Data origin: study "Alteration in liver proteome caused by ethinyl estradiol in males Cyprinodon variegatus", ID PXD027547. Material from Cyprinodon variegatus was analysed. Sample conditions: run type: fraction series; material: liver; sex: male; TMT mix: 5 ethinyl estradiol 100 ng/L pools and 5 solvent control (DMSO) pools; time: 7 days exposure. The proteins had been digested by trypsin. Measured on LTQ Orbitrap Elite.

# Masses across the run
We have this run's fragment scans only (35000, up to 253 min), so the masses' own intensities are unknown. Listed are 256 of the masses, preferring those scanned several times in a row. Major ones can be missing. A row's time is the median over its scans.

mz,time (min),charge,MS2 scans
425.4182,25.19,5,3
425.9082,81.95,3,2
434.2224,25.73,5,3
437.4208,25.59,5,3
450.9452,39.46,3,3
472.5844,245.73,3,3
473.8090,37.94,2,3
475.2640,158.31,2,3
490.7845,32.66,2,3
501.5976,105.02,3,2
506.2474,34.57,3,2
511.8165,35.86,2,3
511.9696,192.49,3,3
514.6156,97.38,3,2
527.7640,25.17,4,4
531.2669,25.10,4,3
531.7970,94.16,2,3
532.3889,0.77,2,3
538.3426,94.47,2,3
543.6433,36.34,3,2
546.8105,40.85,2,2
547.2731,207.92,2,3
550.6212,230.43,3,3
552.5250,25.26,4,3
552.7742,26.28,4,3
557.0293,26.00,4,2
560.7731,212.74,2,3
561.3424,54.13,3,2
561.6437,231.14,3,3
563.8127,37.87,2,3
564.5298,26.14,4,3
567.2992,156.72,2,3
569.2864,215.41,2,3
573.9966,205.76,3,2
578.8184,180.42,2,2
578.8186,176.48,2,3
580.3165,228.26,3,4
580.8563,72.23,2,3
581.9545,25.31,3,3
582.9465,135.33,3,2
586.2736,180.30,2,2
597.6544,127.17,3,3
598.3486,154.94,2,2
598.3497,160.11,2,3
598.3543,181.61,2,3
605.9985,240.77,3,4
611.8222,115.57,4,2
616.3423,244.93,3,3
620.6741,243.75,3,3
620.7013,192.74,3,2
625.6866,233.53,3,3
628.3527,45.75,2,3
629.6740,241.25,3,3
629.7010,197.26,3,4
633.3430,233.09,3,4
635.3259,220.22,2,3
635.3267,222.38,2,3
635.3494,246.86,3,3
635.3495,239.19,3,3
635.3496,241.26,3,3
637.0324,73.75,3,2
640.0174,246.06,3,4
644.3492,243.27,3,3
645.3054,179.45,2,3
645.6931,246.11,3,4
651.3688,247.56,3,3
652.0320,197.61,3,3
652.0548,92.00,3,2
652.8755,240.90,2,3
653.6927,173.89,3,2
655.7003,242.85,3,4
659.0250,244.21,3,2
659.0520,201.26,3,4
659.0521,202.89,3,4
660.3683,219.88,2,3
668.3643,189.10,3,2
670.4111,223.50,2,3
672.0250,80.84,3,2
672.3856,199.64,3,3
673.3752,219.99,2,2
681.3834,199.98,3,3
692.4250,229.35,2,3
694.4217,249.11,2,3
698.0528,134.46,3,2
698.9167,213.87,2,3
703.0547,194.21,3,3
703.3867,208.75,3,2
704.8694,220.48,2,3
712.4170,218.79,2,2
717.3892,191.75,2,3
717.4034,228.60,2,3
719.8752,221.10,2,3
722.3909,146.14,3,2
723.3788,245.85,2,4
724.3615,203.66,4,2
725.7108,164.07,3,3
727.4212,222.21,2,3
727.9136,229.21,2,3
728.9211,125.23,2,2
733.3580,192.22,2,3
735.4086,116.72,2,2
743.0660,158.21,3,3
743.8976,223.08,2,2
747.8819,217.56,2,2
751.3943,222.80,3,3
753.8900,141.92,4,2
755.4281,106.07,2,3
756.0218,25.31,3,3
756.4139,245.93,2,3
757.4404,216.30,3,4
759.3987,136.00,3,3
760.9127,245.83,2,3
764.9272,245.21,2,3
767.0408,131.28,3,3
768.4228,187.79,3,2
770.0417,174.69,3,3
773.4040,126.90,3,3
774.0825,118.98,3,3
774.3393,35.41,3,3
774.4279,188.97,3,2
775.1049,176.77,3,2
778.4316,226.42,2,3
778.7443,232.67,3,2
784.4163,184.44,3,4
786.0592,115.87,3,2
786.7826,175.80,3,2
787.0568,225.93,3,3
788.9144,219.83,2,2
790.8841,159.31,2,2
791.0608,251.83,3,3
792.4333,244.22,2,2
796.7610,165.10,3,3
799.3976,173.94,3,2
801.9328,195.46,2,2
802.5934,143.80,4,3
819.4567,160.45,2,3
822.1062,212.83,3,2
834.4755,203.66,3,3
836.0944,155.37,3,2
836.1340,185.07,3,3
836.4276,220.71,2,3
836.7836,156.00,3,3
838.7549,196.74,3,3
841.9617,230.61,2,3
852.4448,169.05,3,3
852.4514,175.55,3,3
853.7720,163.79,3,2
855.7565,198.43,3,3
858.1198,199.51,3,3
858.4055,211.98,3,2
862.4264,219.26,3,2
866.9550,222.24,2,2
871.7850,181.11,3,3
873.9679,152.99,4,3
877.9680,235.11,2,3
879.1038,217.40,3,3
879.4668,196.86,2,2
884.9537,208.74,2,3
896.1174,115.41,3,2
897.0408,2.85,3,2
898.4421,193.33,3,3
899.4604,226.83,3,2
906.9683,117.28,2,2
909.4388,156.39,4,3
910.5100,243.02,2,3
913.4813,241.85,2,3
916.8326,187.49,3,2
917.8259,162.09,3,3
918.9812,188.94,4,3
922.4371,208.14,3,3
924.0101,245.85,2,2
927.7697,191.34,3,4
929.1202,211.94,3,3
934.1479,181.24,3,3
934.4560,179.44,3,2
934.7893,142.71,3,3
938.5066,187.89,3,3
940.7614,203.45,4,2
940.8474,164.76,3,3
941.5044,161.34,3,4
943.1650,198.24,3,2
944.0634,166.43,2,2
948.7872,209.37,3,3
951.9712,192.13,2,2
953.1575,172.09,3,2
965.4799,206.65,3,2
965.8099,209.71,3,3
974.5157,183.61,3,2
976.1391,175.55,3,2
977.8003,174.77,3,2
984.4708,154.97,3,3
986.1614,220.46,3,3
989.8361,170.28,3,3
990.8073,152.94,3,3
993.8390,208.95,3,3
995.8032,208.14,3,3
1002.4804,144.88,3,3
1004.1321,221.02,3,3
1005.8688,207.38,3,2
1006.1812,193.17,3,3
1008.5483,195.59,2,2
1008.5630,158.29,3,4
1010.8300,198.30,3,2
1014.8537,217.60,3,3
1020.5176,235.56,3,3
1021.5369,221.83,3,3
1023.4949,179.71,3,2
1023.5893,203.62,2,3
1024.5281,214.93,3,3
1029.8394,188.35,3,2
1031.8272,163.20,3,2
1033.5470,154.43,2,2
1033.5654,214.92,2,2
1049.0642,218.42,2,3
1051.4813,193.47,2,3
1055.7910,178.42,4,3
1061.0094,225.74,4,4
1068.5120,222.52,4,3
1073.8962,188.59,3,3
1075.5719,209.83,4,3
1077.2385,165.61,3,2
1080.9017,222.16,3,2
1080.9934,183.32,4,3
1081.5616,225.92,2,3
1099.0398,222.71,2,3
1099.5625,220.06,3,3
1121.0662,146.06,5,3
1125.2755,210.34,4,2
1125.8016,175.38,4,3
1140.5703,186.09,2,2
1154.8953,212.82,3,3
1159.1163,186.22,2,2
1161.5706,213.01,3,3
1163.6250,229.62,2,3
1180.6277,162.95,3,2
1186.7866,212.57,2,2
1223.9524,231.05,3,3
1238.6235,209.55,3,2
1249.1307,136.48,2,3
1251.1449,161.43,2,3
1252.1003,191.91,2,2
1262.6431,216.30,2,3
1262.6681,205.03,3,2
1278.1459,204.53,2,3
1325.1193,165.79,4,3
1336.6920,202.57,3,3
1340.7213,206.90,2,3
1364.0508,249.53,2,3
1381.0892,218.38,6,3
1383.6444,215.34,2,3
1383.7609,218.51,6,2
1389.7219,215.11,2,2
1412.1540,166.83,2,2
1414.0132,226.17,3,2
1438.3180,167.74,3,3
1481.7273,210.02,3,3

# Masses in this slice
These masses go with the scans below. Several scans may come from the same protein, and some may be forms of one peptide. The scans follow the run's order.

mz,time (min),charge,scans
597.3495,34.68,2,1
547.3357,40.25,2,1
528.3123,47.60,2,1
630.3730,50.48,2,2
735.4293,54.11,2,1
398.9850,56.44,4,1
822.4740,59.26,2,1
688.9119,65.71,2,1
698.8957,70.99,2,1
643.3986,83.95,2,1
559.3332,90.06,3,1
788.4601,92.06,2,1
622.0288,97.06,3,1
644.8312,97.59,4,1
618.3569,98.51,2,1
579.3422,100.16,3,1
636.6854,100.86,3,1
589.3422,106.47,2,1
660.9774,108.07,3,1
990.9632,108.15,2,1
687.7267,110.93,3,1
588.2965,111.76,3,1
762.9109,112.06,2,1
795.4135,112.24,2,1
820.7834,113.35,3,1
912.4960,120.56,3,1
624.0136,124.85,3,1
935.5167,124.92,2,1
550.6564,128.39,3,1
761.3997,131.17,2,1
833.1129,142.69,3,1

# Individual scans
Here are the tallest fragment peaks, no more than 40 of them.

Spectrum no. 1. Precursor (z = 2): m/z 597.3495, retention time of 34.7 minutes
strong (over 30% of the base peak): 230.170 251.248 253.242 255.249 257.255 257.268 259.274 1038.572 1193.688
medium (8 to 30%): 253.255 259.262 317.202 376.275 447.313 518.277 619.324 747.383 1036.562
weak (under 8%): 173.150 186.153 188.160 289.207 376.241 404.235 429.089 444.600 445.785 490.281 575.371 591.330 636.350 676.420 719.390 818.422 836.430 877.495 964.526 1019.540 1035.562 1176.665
Peaks accounted for: 376.275 [y1] | 447.313 [y2] | 575.371 [y3] | 676.420 [y4] | 877.495 [y6] | 317.202 [b1] | 404.235 [b2] | 518.277 [b3] | 619.324 [b4] | 747.383 [b5] | 818.422 [b6] | 289.207 [a1] | 376.241 [a2] | 490.281 [a3] | 591.330 [a4] | 719.390 [a5] | 1193.688 [parent] | 230.170 [intact tag]
Assignment: [TMT6plex]-SSNTQAK[TMT6plex] (probable)
Source protein: Ribosome binding protein 1a (A0A3Q2ECP7)

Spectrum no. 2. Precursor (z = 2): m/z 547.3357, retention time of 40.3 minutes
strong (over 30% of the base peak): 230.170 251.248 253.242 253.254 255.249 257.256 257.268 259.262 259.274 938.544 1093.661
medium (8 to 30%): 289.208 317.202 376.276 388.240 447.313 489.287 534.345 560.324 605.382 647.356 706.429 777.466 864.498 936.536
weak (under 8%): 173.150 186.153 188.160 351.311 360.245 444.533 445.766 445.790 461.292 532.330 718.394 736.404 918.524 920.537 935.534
Peaks accounted for: 376.276 [y1] | 447.313 [y2] | 534.345 [y3] | 605.382 [y4] | 706.429 [y5] | 777.466 [y6] | 317.202 [b1] | 388.240 [b2] | 489.287 [b3] | 560.324 [b4] | 647.356 [b5] | 718.394 [b6] | 289.208 [a1] | 360.245 [a2] | 461.292 [a3] | 532.330 [a4] | 1093.661 [parent] | 230.170 [intact tag]
Assignment: [TMT6plex]-SATASAK[TMT6plex] (confident)
Source protein: Ribosome binding protein 1a (A0A3Q2ECP7)

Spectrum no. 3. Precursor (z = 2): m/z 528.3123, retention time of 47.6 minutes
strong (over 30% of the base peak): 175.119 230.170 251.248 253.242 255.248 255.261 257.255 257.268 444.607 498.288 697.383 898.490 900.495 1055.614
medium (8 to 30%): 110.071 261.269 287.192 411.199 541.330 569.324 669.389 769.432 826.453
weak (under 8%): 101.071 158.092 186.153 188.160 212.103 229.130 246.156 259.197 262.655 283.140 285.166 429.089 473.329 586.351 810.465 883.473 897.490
Peaks accounted for: 175.119 [y1] | 246.156 [y2] | 769.432 [y7] | 287.192 [b1] | 498.288 [b3] | 569.324 [b4] | 697.383 [b5] | 810.465 [b6] | 158.092 [y1-NH3] | 229.130 [y2-NH3] | 259.197 [a1] | 541.330 [a4] | 669.389 [a5] | 1055.614 [parent] | 283.140 [PNA internal] | 411.199 [PNAQ internal] | 101.071 [imm Q] | 230.170 [intact tag]
Assignment: [TMT6plex]-GPNAQLAR (confident)
Source protein: Ribosome binding protein 1a (A0A3Q2ECP7)

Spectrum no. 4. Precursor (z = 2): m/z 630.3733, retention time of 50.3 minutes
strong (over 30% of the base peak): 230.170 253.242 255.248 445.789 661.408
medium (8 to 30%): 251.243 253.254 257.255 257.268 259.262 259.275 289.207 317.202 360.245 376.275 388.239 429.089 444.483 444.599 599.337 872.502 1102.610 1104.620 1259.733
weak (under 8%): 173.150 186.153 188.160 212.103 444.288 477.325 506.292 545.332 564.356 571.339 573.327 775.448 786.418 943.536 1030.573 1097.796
Peaks accounted for: 376.275 [y1] | 477.325 [y2] | 564.356 [y3] | 661.408 [y4] | 775.448 [y5] | 872.502 [y6] | 943.536 [y7] | 317.202 [b1] | 388.239 [b2] | 599.337 [b4] | 289.207 [a1] | 360.245 [a2] | 571.339 [a4] | 1259.733 [parent] | 230.170 [intact tag]
Assignment: [TMT6plex]-SAPNPSTK[TMT6plex] (confident)
Source protein: Ribosome binding protein 1a (A0A3Q2ECP7)

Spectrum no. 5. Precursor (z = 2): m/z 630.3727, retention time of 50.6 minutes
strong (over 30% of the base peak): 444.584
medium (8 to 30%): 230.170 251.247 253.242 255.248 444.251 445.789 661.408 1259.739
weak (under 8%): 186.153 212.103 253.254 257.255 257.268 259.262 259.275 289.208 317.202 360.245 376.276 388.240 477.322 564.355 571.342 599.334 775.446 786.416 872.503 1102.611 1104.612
Same precursor as scan 4 and at about the same time. Shared peaks include scan 4's b2, b4, y1, y2, y3, y4, y5 and y6.
Peaks accounted for: 376.276 [y1] | 477.322 [y2] | 564.355 [y3] | 661.408 [y4] | 775.446 [y5] | 872.503 [y6] | 317.202 [b1] | 388.240 [b2] | 599.334 [b4] | 289.208 [a1] | 360.245 [a2] | 571.342 [a4] | 1259.739 [parent] | 230.170 [intact tag]
Assignment: [TMT6plex]-SAPNPSTK[TMT6plex] (confident)
Source protein: Ribosome binding protein 1a (A0A3Q2ECP7)

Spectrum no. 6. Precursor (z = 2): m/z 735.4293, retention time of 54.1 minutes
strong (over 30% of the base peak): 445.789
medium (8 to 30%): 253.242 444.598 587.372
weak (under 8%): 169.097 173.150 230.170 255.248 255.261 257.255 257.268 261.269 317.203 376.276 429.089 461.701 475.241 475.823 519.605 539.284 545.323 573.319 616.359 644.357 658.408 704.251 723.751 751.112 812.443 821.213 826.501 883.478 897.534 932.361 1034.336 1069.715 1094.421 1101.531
Peaks accounted for: 376.276 [y1] | 587.372 [y3] | 658.408 [y4] | 826.501 [y6] | 897.534 [y7] | 317.203 [b1] | 573.319 [b3] | 644.357 [b4] | 812.443 [b6] | 883.478 [b7] | 545.323 [a3] | 616.359 [a4] | 230.170 [intact tag]
Assignment: [TMT6plex]-SQQAPAAPNK[TMT6plex] (confident)
Source protein: Ribosome binding protein 1a (A0A3Q2ECP7)

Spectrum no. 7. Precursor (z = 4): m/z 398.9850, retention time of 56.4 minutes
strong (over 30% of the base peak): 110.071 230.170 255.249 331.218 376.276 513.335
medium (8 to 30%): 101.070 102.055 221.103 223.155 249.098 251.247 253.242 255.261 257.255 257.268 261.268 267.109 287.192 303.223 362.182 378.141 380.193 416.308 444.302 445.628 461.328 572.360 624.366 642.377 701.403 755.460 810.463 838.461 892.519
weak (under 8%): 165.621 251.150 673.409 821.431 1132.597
Peaks accounted for: 376.276 [y1] | 513.335 [y2] | 642.377 [y3] | 755.460 [y4] | 892.519 [y5] | 331.218 [b1] | 444.302 [b2] | 572.360 [b3] | 701.403 [b4] | 838.461 [b5] | 624.366 [y3-H2O] | 1132.597 [y7-NH3] | 821.431 [b5-NH3] | 303.223 [a1] | 416.308 [a2] | 673.409 [a4] | 810.463 [a5] | 223.155 [HL-CO internal] | 249.098 [EH-H2O internal] | 251.150 [HL internal] | 267.109 [EH internal] | 362.182 [EHL-H2O internal] | 380.193 [EHL internal] | 101.070 [imm Q] | 102.055 [imm E] | 110.071 [imm H] | 230.170 [intact tag]
Assignment: [TMT6plex]-TLQEHLEHK[TMT6plex] (confident)
Source protein: Ribosome binding protein 1a (A0A3Q2ECP7)

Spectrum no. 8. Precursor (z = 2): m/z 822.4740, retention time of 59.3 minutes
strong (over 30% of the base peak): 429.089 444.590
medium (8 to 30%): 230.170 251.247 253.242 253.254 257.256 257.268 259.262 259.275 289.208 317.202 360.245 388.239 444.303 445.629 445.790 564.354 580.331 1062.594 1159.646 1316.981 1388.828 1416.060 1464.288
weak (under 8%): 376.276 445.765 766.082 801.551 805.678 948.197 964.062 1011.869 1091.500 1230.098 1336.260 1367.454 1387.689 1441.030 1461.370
Peaks accounted for: 376.276 [y1] | 564.354 [y3] | 1062.594 [y9] | 1159.646 [y10] | 580.331 [y10 2+] | 317.202 [b1] | 388.239 [b2] | 289.208 [a1] | 360.245 [a2] | 230.170 [intact tag]
Assignment: [TMT6plex]-SAPPPATASASTK[TMT6plex] (confident)
Source protein: Ribosome binding protein 1a (A0A3Q2ECP7)

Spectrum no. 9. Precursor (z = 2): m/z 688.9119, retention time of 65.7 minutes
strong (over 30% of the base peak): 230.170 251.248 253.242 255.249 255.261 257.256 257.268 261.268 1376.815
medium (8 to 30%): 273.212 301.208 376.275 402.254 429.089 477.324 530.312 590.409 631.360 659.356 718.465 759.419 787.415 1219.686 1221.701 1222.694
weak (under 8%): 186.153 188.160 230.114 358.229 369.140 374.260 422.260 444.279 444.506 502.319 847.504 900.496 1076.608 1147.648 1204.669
Peaks accounted for: 376.275 [y1] | 477.324 [y2] | 590.409 [y3] | 718.465 [y4] | 847.504 [y5] | 1076.608 [y7] | 301.208 [b1] | 402.254 [b2] | 530.312 [b3] | 659.356 [b4] | 787.415 [b5] | 900.496 [b6] | 273.212 [a1] | 374.260 [a2] | 502.319 [a3] | 631.360 [a4] | 759.419 [a5] | 1376.815 [parent] | 230.170 [intact tag]
Assignment: [TMT6plex]-ATQEQLTK[TMT6plex] (confident)
Source protein: Ribosome binding protein 1a (A0A3Q2ECP7)

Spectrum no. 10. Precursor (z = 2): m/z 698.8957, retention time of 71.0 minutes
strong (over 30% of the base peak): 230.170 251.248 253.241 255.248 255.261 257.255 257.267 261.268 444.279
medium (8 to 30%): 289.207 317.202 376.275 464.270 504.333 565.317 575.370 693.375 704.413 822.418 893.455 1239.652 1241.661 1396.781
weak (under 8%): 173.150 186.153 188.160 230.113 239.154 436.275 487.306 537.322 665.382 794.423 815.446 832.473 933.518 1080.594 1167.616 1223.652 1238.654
Peaks accounted for: 376.275 [y1] | 504.333 [y2] | 575.370 [y3] | 704.413 [y4] | 832.473 [y5] | 933.518 [y6] | 1080.594 [y7] | 317.202 [b1] | 464.270 [b2] | 565.317 [b3] | 693.375 [b4] | 822.418 [b5] | 893.455 [b6] | 487.306 [y2-NH3] | 815.446 [y5-NH3] | 289.207 [a1] | 436.275 [a2] | 537.322 [a3] | 665.382 [a4] | 794.423 [a5] | 1396.781 [parent] | 230.170 [intact tag]
Assignment: [TMT6plex]-SFTQEAQK[TMT6plex] (confident)
Source protein: Ribosome binding protein 1a (A0A3Q2ECP7)

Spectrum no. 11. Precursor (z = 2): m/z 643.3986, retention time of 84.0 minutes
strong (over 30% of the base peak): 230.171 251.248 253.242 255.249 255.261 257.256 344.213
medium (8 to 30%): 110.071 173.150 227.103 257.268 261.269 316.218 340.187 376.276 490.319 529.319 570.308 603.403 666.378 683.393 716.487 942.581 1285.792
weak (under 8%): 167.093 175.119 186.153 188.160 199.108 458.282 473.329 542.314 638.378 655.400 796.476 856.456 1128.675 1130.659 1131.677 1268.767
Peaks accounted for: 376.276 [y1] | 490.319 [y2] | 603.403 [y3] | 716.487 [y4] | 942.581 [y6] | 344.213 [b1] | 570.308 [b3] | 683.393 [b4] | 796.476 [b5] | 316.218 [a1] | 542.314 [a3] | 655.400 [a4] | 1285.792 [parent] | 340.187 [PEL internal] | 230.171 [intact tag]
Assignment: [TMT6plex]-NPELINK[TMT6plex] (probable)
Source protein: Biphenyl hydrolase like (BPHL, A0A3Q2G0Q8)

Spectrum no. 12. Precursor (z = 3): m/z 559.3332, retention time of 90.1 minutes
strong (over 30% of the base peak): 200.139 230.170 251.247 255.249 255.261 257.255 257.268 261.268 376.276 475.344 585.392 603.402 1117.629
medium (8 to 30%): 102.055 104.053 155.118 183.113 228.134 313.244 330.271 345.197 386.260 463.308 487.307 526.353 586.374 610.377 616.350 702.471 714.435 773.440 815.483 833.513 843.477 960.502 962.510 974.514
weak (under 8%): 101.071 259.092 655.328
Peaks accounted for: 376.276 [y1] | 475.344 [y2] | 603.402 [y3] | 702.471 [y4] | 833.513 [y5] | 228.134 [b2] | 585.392 [b3] | 714.435 [b4] | 843.477 [b5] | 974.514 [b6] | 586.374 [y3-NH3] | 200.139 [a2] | 815.483 [a5] | 616.350 [K[TMT6plex]EE internal] | 101.071 [imm Q] | 102.055 [imm E] | 104.053 [imm M] | 230.170 [intact tag]
Assignment: NLK[TMT6plex]EEMVQVK[TMT6plex] (confident)
Source protein: Ribosome binding protein 1a (A0A3Q2ECP7)

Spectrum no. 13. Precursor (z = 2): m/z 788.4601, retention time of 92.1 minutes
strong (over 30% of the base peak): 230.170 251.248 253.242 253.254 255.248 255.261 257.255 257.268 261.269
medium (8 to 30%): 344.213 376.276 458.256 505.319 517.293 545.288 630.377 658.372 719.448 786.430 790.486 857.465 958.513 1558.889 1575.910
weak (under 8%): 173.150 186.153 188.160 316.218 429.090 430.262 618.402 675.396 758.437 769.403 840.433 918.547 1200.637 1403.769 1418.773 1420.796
Peaks accounted for: 376.276 [y1] | 505.319 [y2] | 618.402 [y3] | 719.448 [y4] | 790.486 [y5] | 918.547 [y6] | 344.213 [b1] | 458.256 [b2] | 545.288 [b3] | 658.372 [b4] | 786.430 [b5] | 857.465 [b6] | 958.513 [b7] | 1200.637 [b9] | 769.403 [b5-NH3] | 840.433 [b6-NH3] | 316.218 [a1] | 430.262 [a2] | 517.293 [a3] | 630.377 [a4] | 758.437 [a5] | 1575.910 [parent] | 230.170 [intact tag]
Assignment: [TMT6plex]-NNSLQATLEK[TMT6plex] (confident)
Source protein: Ribosome binding protein 1a (A0A3Q2ECP7)

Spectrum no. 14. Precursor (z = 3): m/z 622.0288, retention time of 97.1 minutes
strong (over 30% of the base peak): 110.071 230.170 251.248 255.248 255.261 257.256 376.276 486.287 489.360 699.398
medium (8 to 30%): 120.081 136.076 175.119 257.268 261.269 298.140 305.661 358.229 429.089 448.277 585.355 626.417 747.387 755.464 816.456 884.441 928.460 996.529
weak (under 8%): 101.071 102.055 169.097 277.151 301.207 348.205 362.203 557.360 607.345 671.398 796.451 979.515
Peaks accounted for: 376.276 [y1] | 489.360 [y2] | 626.417 [y3] | 755.464 [y4] | 358.229 [b1] | 486.287 [b2] | 585.355 [b3] | 699.398 [b4] | 796.451 [b5] | 996.529 [b7] | 557.360 [a3] | 169.097 [PA internal] | 298.140 [PAE internal] | 101.071 [imm Q] | 102.055 [imm E] | 110.071 [imm H] | 230.170 [intact tag]
Assignment: [TMT6plex]-QQVNPAELEHLK[TMT6plex] (confident)
Source protein: Ribosome binding protein 1a (A0A3Q2ECP7)
Probable co-eluting peptide: [TMT6plex]-AFPSDHYAIESQIR/3 at m/z 621.66, with 175.119 [y1] | 448.277 [b2] | 747.387 [b5] | 816.456 [y7] | 884.441 [b6] | 979.515 [y8]

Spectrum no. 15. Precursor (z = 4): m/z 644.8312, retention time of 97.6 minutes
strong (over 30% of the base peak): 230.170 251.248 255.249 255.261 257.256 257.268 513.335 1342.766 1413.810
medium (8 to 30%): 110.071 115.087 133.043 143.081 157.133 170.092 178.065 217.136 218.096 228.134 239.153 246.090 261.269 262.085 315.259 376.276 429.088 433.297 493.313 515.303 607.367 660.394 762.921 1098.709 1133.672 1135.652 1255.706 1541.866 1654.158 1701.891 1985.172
Peaks accounted for: 376.276 [y1] | 513.335 [y2] | 493.313 [y4 2+] | 1098.709 [y5] | 607.367 [y6 2+] | 1342.766 [y7] | 1413.810 [y8] | 1541.866 [y9] | 1701.891 [y10] | 143.081 [b2] | 762.921 [y9-NH3 2+] | 115.087 [a2] | 110.071 [imm H] | 133.043 [imm C(cam)] | 230.170 [intact tag]
Assignment: AALNMLTC[Carbamidomethyl]C[Carbamidomethyl]QAEDLK[TMT6plex]DHK[TMT6plex] (confident)
Source protein: C-factor-like (A0A3Q2CLN1)

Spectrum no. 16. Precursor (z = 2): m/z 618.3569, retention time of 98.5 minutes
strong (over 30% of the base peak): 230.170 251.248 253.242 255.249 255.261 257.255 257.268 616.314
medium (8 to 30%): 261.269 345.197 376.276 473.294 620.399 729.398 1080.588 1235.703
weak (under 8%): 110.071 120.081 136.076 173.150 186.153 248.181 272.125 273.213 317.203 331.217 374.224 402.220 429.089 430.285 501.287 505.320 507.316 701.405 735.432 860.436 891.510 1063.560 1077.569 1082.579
Peaks accounted for: 376.276 [y1] | 507.316 [y2] | 620.399 [y3] | 735.432 [y4] | 891.510 [y6] | 345.197 [b1] | 402.220 [b2] | 501.287 [b3] | 616.314 [b4] | 729.398 [b5] | 860.436 [b6] | 317.203 [a1] | 374.224 [a2] | 473.294 [a3] | 701.405 [a5] | 1235.703 [parent] | 230.170 [intact tag]
Assignment: [TMT6plex]-DGVDLMK[TMT6plex] (confident)
Source protein: Biphenyl hydrolase like (BPHL, A0A3Q2G0Q8)

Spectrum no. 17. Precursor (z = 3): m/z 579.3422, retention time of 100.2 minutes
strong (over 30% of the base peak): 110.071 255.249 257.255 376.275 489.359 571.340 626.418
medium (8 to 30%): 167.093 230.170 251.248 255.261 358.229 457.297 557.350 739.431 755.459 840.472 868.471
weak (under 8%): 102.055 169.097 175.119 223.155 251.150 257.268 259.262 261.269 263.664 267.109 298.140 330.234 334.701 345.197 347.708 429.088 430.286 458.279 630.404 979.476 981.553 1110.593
Against scan 14, the neutral mass is about 128.06 Da lighter. The peaks in common include scan 14's b1, y1, y2, y3 and y4. Shifted by that mass: that scan's b3 to 457.297 (b2 here), b4 to 571.340 (b3 here), b7 to 868.471 (b6 here).
Peaks accounted for: 376.275 [y1] | 489.359 [y2] | 626.418 [y3] | 755.459 [y4] | 358.229 [b1] | 457.297 [b2] | 571.340 [b3] | 739.431 [b5] | 868.471 [b6] | 981.553 [b7] | 1110.593 [b8] | 330.234 [a1] | 840.472 [a6] | 169.097 [PA internal] | 223.155 [HL-CO internal] | 251.150 [HL internal] | 267.109 [EH internal] | 298.140 [PAE internal] | 102.055 [imm E] | 110.071 [imm H] | 230.170 [intact tag]
Assignment: [TMT6plex]-QVNPAELEHLK[TMT6plex] (confident)
Source protein: Ribosome binding protein 1a (A0A3Q2ECP7)

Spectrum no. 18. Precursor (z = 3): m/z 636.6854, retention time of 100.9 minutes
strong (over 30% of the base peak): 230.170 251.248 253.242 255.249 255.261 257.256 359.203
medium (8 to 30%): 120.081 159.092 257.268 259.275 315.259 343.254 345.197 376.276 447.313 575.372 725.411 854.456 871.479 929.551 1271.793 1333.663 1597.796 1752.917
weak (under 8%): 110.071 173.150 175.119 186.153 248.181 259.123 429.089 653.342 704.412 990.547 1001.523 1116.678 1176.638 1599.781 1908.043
Peaks accounted for: 376.276 [y1] | 447.313 [y2] | 575.372 [y3] | 704.412 [y4] | 343.254 [b1] | 871.479 [b5] | 1333.663 [b8] | 725.411 [b4-NH3] | 854.456 [b5-NH3] | 1001.523 [b6-NH3] | 315.259 [a1] | 1908.043 [parent] | 120.081 [imm F] | 159.092 [imm W] | 230.170 [intact tag]
Assignment: [TMT6plex]-INREEFWEQAK[TMT6plex] (confident)
Source protein: Drebrin 1 (A0A3Q2G3L2)

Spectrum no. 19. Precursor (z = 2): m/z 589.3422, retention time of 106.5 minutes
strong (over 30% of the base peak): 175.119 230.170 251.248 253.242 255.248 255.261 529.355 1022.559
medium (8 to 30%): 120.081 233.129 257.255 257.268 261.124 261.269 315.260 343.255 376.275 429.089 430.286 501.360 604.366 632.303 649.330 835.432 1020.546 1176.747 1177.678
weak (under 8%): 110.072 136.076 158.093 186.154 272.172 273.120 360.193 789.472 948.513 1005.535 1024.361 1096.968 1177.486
Peaks accounted for: 175.119 [y1] | 649.330 [y5] | 835.432 [y7] | 343.255 [b1] | 430.286 [b2] | 529.355 [b3] | 789.472 [b5] | 158.093 [y1-NH3] | 273.120 [y2-NH3] | 632.303 [y5-NH3] | 315.260 [a1] | 501.360 [a3] | 1177.678 [parent] | 360.193 [VPY internal] | 136.076 [imm Y] | 230.170 [intact tag]
Assignment: [TMT6plex]-LSVPYVDR (likely)
Source protein: coagulation factor Xa (A0A3Q2CDN9), if the peptide is right

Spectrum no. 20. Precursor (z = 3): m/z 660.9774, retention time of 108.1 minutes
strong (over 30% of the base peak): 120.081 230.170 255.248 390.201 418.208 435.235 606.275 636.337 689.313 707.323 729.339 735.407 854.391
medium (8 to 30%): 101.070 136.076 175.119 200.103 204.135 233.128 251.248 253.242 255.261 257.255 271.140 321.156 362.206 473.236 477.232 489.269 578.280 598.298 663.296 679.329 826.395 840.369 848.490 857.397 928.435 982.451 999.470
Peaks accounted for: 175.119 [y1] | 435.235 [y3] | 598.298 [y4] | 729.339 [y5] | 857.397 [y6] | 928.435 [y7] | 999.470 [y8] | 390.201 [b1] | 477.232 [b2] | 606.275 [b3] | 707.323 [b4] | 854.391 [b5] | 982.451 [b6] | 321.156 [y2-NH3] | 418.208 [y3-NH3] | 840.369 [y6-NH3] | 689.313 [b4-H2O] | 362.206 [a1] | 578.280 [a3] | 679.329 [a4] | 826.395 [a5] | 200.103 [QA internal] | 271.140 [QAA internal] | 101.070 [imm Q] | 120.081 [imm F] | 136.076 [imm Y] | 230.170 [intact tag]
Assignment: [TMT6plex]-C[Carbamidomethyl]SETFQAAQMYPYR (confident)
Source protein: C-factor-like (A0A3Q2CLN1)

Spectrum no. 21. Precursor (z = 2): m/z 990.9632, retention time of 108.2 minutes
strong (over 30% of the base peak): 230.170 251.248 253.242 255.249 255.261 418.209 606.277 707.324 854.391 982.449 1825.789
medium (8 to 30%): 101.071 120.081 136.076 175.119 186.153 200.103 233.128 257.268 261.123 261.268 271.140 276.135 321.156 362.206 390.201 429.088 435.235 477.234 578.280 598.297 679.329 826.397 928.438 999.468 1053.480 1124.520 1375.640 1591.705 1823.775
The same neutral mass as scan 20, at another charge and at about the same time. Shared peaks include that scan's b4, b5, b6, y1, y3, y4, y7 and y8.
Peaks accounted for: 175.119 [y1] | 435.235 [y3] | 598.297 [y4] | 928.438 [y7] | 999.468 [y8] | 1375.640 [y11] | 1591.705 [y13] | 390.201 [b1] | 477.234 [b2] | 606.277 [b3] | 707.324 [b4] | 854.391 [b5] | 982.449 [b6] | 1053.480 [b7] | 1124.520 [b8] | 321.156 [y2-NH3] | 418.209 [y3-NH3] | 679.329 [y11-H2O 2+] | 362.206 [a1] | 578.280 [a3] | 826.397 [a5] | 200.103 [QA internal] | 233.128 [YP-CO internal] | 261.123 [YP internal] | 271.140 [QAA internal] | 276.135 [FQ internal] | 101.071 [imm Q] | 120.081 [imm F] | 136.076 [imm Y] | 230.170 [intact tag]
Assignment: [TMT6plex]-C[Carbamidomethyl]SETFQAAQMYPYR (confident)
Source protein: C-factor-like (A0A3Q2CLN1)

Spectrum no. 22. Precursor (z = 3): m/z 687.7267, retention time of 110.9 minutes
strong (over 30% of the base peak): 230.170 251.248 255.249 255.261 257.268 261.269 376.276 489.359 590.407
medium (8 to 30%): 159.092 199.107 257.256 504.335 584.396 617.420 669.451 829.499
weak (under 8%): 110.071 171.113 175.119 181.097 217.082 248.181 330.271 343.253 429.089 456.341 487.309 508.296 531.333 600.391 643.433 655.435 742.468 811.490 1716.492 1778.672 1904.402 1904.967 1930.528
Peaks accounted for: 376.276 [y1] | 504.335 [y2] | 617.420 [y3] | 343.253 [b1] | 456.341 [b2] | 584.396 [b3] | 655.435 [b4] | 742.468 [b5] | 829.499 [b6] | 487.309 [y2-NH3] | 600.391 [y3-NH3] | 811.490 [b6-H2O] | 230.170 [intact tag]
Assignment: [TMT6plex]-LLQASSAESEQALQK[TMT6plex] (confident)
Source protein: Ribosome binding protein 1a (A0A3Q2ECP7)

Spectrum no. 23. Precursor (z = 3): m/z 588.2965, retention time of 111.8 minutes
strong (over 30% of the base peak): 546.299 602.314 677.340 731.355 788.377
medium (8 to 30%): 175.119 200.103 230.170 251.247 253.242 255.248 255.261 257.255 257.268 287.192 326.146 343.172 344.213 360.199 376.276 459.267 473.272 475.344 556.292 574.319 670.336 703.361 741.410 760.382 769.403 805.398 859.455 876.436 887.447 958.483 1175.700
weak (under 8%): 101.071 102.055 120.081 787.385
Peaks accounted for: 175.119 [y1] | 360.199 [y3] | 459.267 [y4] | 546.299 [y5] | 677.340 [y6] | 805.398 [y7] | 876.436 [y8] | 287.192 [b1] | 473.272 [b2] | 602.314 [b3] | 731.355 [b4] | 788.377 [b5] | 887.447 [b6] | 958.483 [b7] | 343.172 [y3-NH3] | 787.385 [y7-H2O] | 574.319 [a3] | 703.361 [a4] | 760.382 [a5] | 859.455 [a6] | 200.103 [AQ internal] | 101.071 [imm Q] | 102.055 [imm E] | 230.170 [intact tag]
Assignment: [TMT6plex]-GWEEGVAQMSVGQR (confident)
Source protein: peptidylprolyl isomerase (A0A3Q2EDC6)

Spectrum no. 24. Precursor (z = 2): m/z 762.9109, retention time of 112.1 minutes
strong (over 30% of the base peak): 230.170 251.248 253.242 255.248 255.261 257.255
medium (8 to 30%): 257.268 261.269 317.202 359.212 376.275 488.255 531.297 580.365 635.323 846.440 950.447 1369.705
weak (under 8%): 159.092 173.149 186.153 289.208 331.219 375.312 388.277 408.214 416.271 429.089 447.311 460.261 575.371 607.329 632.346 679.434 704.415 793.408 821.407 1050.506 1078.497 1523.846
Relative to scan 18, the neutral mass is about 383.23 Da lighter. Shared peaks include scan 18's y1, y2, y3 and y4. Moved by the same mass: that scan's b5 to 488.255 (b2 here), b8 to 950.447 (b5 here).
Peaks accounted for: 376.275 [y1] | 447.311 [y2] | 575.371 [y3] | 704.415 [y4] | 359.212 [b1] | 488.255 [b2] | 635.323 [b3] | 821.407 [b4] | 950.447 [b5] | 1078.497 [b6] | 331.219 [a1] | 460.261 [a2] | 607.329 [a3] | 793.408 [a4] | 1050.506 [a6] | 159.092 [imm W] | 230.170 [intact tag]
Assignment: [TMT6plex]-EEFWEQAK[TMT6plex] (confident)
Source protein: Drebrin 1 (A0A3Q2G3L2)

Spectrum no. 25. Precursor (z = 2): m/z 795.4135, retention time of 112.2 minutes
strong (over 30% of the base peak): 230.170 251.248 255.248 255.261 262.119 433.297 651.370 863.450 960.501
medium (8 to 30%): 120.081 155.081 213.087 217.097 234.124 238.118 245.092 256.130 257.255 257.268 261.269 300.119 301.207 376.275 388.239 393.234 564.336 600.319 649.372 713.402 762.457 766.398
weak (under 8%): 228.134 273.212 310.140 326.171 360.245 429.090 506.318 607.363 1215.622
Peaks accounted for: 376.275 [y1] | 433.297 [y2] | 564.336 [y3] | 651.370 [y4] | 766.398 [y5] | 863.450 [y6] | 960.501 [y7] | 1215.622 [y10] | 262.119 [b2] | 245.092 [b2-NH3] | 234.124 [a2] | 155.081 [PG internal] | 213.087 [PD internal] | 228.134 [NL internal] | 238.118 [PGT-H2O internal] | 256.130 [PGT internal] | 300.119 [PDS internal] | 310.140 [PPD internal] | 120.081 [imm F] | 230.170 [intact tag]
Assignment: FNLPGTPPDSMGK[TMT6plex] (confident)
Source protein: Rab GDP dissociation inhibitor (A0A3Q2CAZ5)

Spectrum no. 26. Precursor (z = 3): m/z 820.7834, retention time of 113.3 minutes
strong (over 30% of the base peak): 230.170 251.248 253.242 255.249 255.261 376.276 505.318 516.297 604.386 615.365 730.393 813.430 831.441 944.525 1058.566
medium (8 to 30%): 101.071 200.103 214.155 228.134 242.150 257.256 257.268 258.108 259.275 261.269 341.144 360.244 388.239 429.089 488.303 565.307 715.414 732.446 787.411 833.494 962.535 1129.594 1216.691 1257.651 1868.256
Peaks accounted for: 376.276 [y1] | 505.318 [y2] | 604.386 [y3] | 732.446 [y4] | 833.494 [y5] | 962.535 [y6] | 388.239 [b2] | 516.297 [b3] | 615.365 [b4] | 730.393 [b5] | 831.441 [b6] | 944.525 [b7] | 1058.566 [b8] | 715.414 [y4-NH3] | 813.430 [b6-H2O] | 360.244 [a2] | 488.303 [a3] | 200.103 [AQ internal] | 214.155 [QL-CO internal] | 228.134 [QV internal] | 242.150 [QL internal] | 258.108 [QE internal] | 101.071 [imm Q] | 230.170 [intact tag]
Assignment: [TMT6plex]-SAQVDTLNAQLQETQVEK[TMT6plex] (confident)
Source protein: Ribosome binding protein 1a (A0A3Q2ECP7)

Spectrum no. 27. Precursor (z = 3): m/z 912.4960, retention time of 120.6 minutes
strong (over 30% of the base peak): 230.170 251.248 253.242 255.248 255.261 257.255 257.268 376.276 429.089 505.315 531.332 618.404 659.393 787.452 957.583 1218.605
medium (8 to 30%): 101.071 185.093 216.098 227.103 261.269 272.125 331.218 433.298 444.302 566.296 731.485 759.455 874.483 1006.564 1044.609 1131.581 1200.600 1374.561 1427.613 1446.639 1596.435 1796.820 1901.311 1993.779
Peaks accounted for: 376.276 [y1] | 505.315 [y2] | 618.404 [y3] | 731.485 [y4] | 957.583 [y6] | 1044.609 [y7] | 331.218 [b1] | 444.302 [b2] | 531.332 [b3] | 659.393 [b4] | 787.452 [b5] | 874.483 [b6] | 1131.581 [b8] | 1218.605 [b9] | 1200.600 [b9-H2O] | 759.455 [a5] | 185.093 [SP internal] | 216.098 [SQ internal] | 227.103 [PE internal] | 101.071 [imm Q] | 230.170 [intact tag]
Assignment: [TMT6plex]-TLSQQSQESISTTASPEILEK[TMT6plex] (confident)
Source protein: Ribosome binding protein 1a (A0A3Q2ECP7)

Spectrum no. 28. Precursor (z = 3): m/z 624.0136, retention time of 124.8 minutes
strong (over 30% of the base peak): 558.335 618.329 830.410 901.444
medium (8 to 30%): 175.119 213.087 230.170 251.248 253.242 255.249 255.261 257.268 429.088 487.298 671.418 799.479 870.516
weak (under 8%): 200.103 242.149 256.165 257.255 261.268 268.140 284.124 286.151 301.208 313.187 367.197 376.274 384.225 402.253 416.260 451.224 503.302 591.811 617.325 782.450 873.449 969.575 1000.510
Peaks accounted for: 175.119 [y1] | 416.260 [y3] | 487.298 [y4] | 558.335 [y5] | 671.418 [y6] | 799.479 [y7] | 870.516 [y8] | 969.575 [y9] | 301.208 [b1] | 402.253 [b2] | 503.302 [b3] | 618.329 [b4] | 830.410 [b6] | 901.444 [b7] | 1000.510 [b8] | 286.151 [y2-NH3] | 782.450 [y7-NH3] | 873.449 [a7] | 200.103 [AQ internal] | 213.087 [DP internal] | 242.149 [QL internal] | 256.165 [LAA internal] | 284.124 [PDA internal] | 313.187 [AQL internal] | 384.225 [AQLA internal] | 230.170 [intact tag]
Assignment: [TMT6plex]-ATTDPDAVAQLAALQR (confident)
Source protein: Ribosome binding protein 1a (A0A3Q2ECP7)

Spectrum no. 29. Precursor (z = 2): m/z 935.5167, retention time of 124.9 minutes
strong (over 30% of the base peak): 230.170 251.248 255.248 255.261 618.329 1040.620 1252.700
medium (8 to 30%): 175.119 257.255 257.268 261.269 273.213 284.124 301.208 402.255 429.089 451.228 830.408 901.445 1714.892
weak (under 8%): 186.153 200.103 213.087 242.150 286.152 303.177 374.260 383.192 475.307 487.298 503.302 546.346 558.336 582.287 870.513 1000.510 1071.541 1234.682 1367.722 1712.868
Same neutral mass as scan 28, in a different charge state and at about the same time. Shared peaks include scan 28's b4, b6, b7, b8, y1, y4, y5 and y8.
Peaks accounted for: 175.119 [y1] | 303.177 [y2] | 487.298 [y4] | 558.336 [y5] | 870.513 [y8] | 1040.620 [y10] | 1252.700 [y12] | 1367.722 [y13] | 301.208 [b1] | 402.255 [b2] | 503.302 [b3] | 618.329 [b4] | 830.408 [b6] | 901.445 [b7] | 1000.510 [b8] | 286.152 [y2-NH3] | 1234.682 [y12-H2O] | 273.213 [a1] | 374.260 [a2] | 475.307 [a3] | 200.103 [AQ internal] | 213.087 [DP internal] | 242.150 [QL internal] | 284.124 [PDA internal] | 383.192 [PDAV internal] | 582.287 [PDAVAQ internal] | 230.170 [intact tag]
Assignment: [TMT6plex]-ATTDPDAVAQLAALQR (confident)
Source protein: Ribosome binding protein 1a (A0A3Q2ECP7)

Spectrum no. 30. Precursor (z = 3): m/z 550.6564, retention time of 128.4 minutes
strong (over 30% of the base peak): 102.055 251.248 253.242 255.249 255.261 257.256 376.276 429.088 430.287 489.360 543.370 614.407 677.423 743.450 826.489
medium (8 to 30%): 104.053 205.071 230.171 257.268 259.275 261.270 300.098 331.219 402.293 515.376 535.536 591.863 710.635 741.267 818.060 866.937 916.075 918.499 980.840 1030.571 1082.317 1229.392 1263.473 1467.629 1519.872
Peaks accounted for: 376.276 [y1] | 489.360 [y2] | 677.423 [y4] | 331.219 [b1] | 430.287 [b2] | 543.370 [b3] | 614.407 [b4] | 743.450 [b5] | 1030.571 [b8] | 826.489 [b6-H2O] | 402.293 [a2] | 515.376 [a3] | 102.055 [imm E] | 104.053 [imm M] | 230.171 [intact tag]
Assignment: [TMT6plex]-TVLAETEGMLK[TMT6plex] (confident)
Source protein: Ribosome binding protein 1a (A0A3Q2ECP7)

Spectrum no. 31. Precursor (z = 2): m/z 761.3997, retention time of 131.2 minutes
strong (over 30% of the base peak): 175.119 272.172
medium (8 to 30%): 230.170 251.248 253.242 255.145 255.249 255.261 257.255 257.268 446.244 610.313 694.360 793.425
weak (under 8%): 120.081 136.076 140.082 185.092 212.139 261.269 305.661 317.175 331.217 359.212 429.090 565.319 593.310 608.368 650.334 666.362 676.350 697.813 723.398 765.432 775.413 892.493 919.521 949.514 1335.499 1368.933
Peaks accounted for: 175.119 [y1] | 272.172 [y2] | 359.212 [b1] | 446.244 [b2] | 593.310 [b3] | 694.360 [b4] | 793.425 [b5] | 892.493 [b6] | 949.514 [b7] | 255.145 [y2-NH3] | 676.350 [b4-H2O] | 775.413 [b5-H2O] | 331.217 [a1] | 565.319 [a3] | 666.362 [a4] | 765.432 [a5] | 120.081 [imm F] | 230.170 [intact tag]
Assignment: [TMT6plex]-ESFTVVGWDPR (confident)
Source protein: Biphenyl hydrolase like (BPHL, A0A3Q2G0Q8)

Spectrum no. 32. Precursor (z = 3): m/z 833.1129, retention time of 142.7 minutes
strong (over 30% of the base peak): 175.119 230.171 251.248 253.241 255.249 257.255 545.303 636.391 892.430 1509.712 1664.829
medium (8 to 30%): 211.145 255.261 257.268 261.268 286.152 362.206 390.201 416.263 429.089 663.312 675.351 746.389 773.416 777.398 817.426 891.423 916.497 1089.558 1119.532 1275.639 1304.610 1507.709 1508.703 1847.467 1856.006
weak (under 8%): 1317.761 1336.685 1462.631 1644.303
Peaks accounted for: 636.391 [y3] | 675.351 [b5] | 746.389 [b6] | 817.426 [b7] | 916.497 [b8] | 1304.610 [b12] | 230.171 [intact tag]
Assignment: [TMT6plex]-SESAAAAVDSADAPLYLPYK[TMT6plex] (probable)
Source protein: Ribosome binding protein 1a (A0A3Q2ECP7)

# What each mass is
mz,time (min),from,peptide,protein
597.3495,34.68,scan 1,[TMT6plex]-SSNTQAK[TMT6plex],Ribosome binding protein 1a (A0A3Q2ECP7)
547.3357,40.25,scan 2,[TMT6plex]-SATASAK[TMT6plex],Ribosome binding protein 1a (A0A3Q2ECP7)
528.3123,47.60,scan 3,[TMT6plex]-GPNAQLAR,Ribosome binding protein 1a (A0A3Q2ECP7)
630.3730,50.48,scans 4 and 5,[TMT6plex]-SAPNPSTK[TMT6plex],Ribosome binding protein 1a (A0A3Q2ECP7)
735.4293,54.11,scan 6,[TMT6plex]-SQQAPAAPNK[TMT6plex],Ribosome binding protein 1a (A0A3Q2ECP7)
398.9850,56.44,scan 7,[TMT6plex]-TLQEHLEHK[TMT6plex],Ribosome binding protein 1a (A0A3Q2ECP7)
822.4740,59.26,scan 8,[TMT6plex]-SAPPPATASASTK[TMT6plex],Ribosome binding protein 1a (A0A3Q2ECP7)
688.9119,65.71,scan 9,[TMT6plex]-ATQEQLTK[TMT6plex],Ribosome binding protein 1a (A0A3Q2ECP7)
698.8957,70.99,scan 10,[TMT6plex]-SFTQEAQK[TMT6plex],Ribosome binding protein 1a (A0A3Q2ECP7)
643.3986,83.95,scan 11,[TMT6plex]-NPELINK[TMT6plex],BPHL
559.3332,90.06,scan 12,NLK[TMT6plex]EEMVQVK[TMT6plex],Ribosome binding protein 1a (A0A3Q2ECP7)
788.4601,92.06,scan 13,[TMT6plex]-NNSLQATLEK[TMT6plex],Ribosome binding protein 1a (A0A3Q2ECP7)
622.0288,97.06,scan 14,[TMT6plex]-QQVNPAELEHLK[TMT6plex],Ribosome binding protein 1a (A0A3Q2ECP7)
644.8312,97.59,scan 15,AALNMLTC[Carbamidomethyl]C[Carbamidomethyl]QAEDLK[TMT6plex]DHK[TMT6plex],C-factor-like (A0A3Q2CLN1)
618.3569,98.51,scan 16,[TMT6plex]-DGVDLMK[TMT6plex],BPHL
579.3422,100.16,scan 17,[TMT6plex]-QVNPAELEHLK[TMT6plex],Ribosome binding protein 1a (A0A3Q2ECP7)
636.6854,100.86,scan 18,[TMT6plex]-INREEFWEQAK[TMT6plex],Drebrin 1 (A0A3Q2G3L2)
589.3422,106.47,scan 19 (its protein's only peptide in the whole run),[TMT6plex]-LSVPYVDR (uncertain),"coagulation factor Xa (A0A3Q2CDN9), if the peptide is right (rests on one peptide)"
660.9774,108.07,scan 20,[TMT6plex]-C[Carbamidomethyl]SETFQAAQMYPYR,C-factor-like (A0A3Q2CLN1)
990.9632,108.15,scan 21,[TMT6plex]-C[Carbamidomethyl]SETFQAAQMYPYR,C-factor-like (A0A3Q2CLN1)
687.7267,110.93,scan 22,[TMT6plex]-LLQASSAESEQALQK[TMT6plex],Ribosome binding protein 1a (A0A3Q2ECP7)
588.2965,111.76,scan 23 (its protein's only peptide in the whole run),[TMT6plex]-GWEEGVAQMSVGQR,peptidylprolyl isomerase (A0A3Q2EDC6) (rests on one peptide)
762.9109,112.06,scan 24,[TMT6plex]-EEFWEQAK[TMT6plex],Drebrin 1 (A0A3Q2G3L2)
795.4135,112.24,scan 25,FNLPGTPPDSMGK[TMT6plex],Rab GDP dissociation inhibitor (A0A3Q2CAZ5)
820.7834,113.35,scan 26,[TMT6plex]-SAQVDTLNAQLQETQVEK[TMT6plex],Ribosome binding protein 1a (A0A3Q2ECP7)
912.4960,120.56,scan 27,[TMT6plex]-TLSQQSQESISTTASPEILEK[TMT6plex],Ribosome binding protein 1a (A0A3Q2ECP7)
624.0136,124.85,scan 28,[TMT6plex]-ATTDPDAVAQLAALQR,Ribosome binding protein 1a (A0A3Q2ECP7)
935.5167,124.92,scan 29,[TMT6plex]-ATTDPDAVAQLAALQR,Ribosome binding protein 1a (A0A3Q2ECP7)
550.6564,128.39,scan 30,[TMT6plex]-TVLAETEGMLK[TMT6plex],Ribosome binding protein 1a (A0A3Q2ECP7)
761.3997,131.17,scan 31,[TMT6plex]-ESFTVVGWDPR,BPHL
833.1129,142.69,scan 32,[TMT6plex]-SESAAAAVDSADAPLYLPYK[TMT6plex],Ribosome binding protein 1a (A0A3Q2ECP7)

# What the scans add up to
- Scans 1, 2, 3, 4, 5, 6, 7, 8, 9, 10, 12, 13, 14, 17, 22, 26, 27, 28, 29, 30 and 32: 19 peptides of Ribosome binding protein 1a (A0A3Q2ECP7). These scans cover residues 214-220, 228-255, 306-315, 328-347, 486-493, 564-578, 594-603, 629-646, 673-684, 739-748, 784-799, 824-852, 872-882, 1093-1100 and 1107-1115 of its 1127 residues.
- Scans 11, 16 and 31: 3 peptides of Biphenyl hydrolase like (BPHL, A0A3Q2G0Q8). These scans cover residues 79-89, 112-118 and 144-150 of its 284 residues.
- Scans 15, 20 and 21: 2 peptides of C-factor-like (A0A3Q2CLN1). These scans cover residues 21-34 and 38-55 of its 111 residues.
- Scans 18 and 24: 2 peptides of Drebrin 1 (A0A3Q2G3L2). These scans cover residues 111-121 of its 507 residues.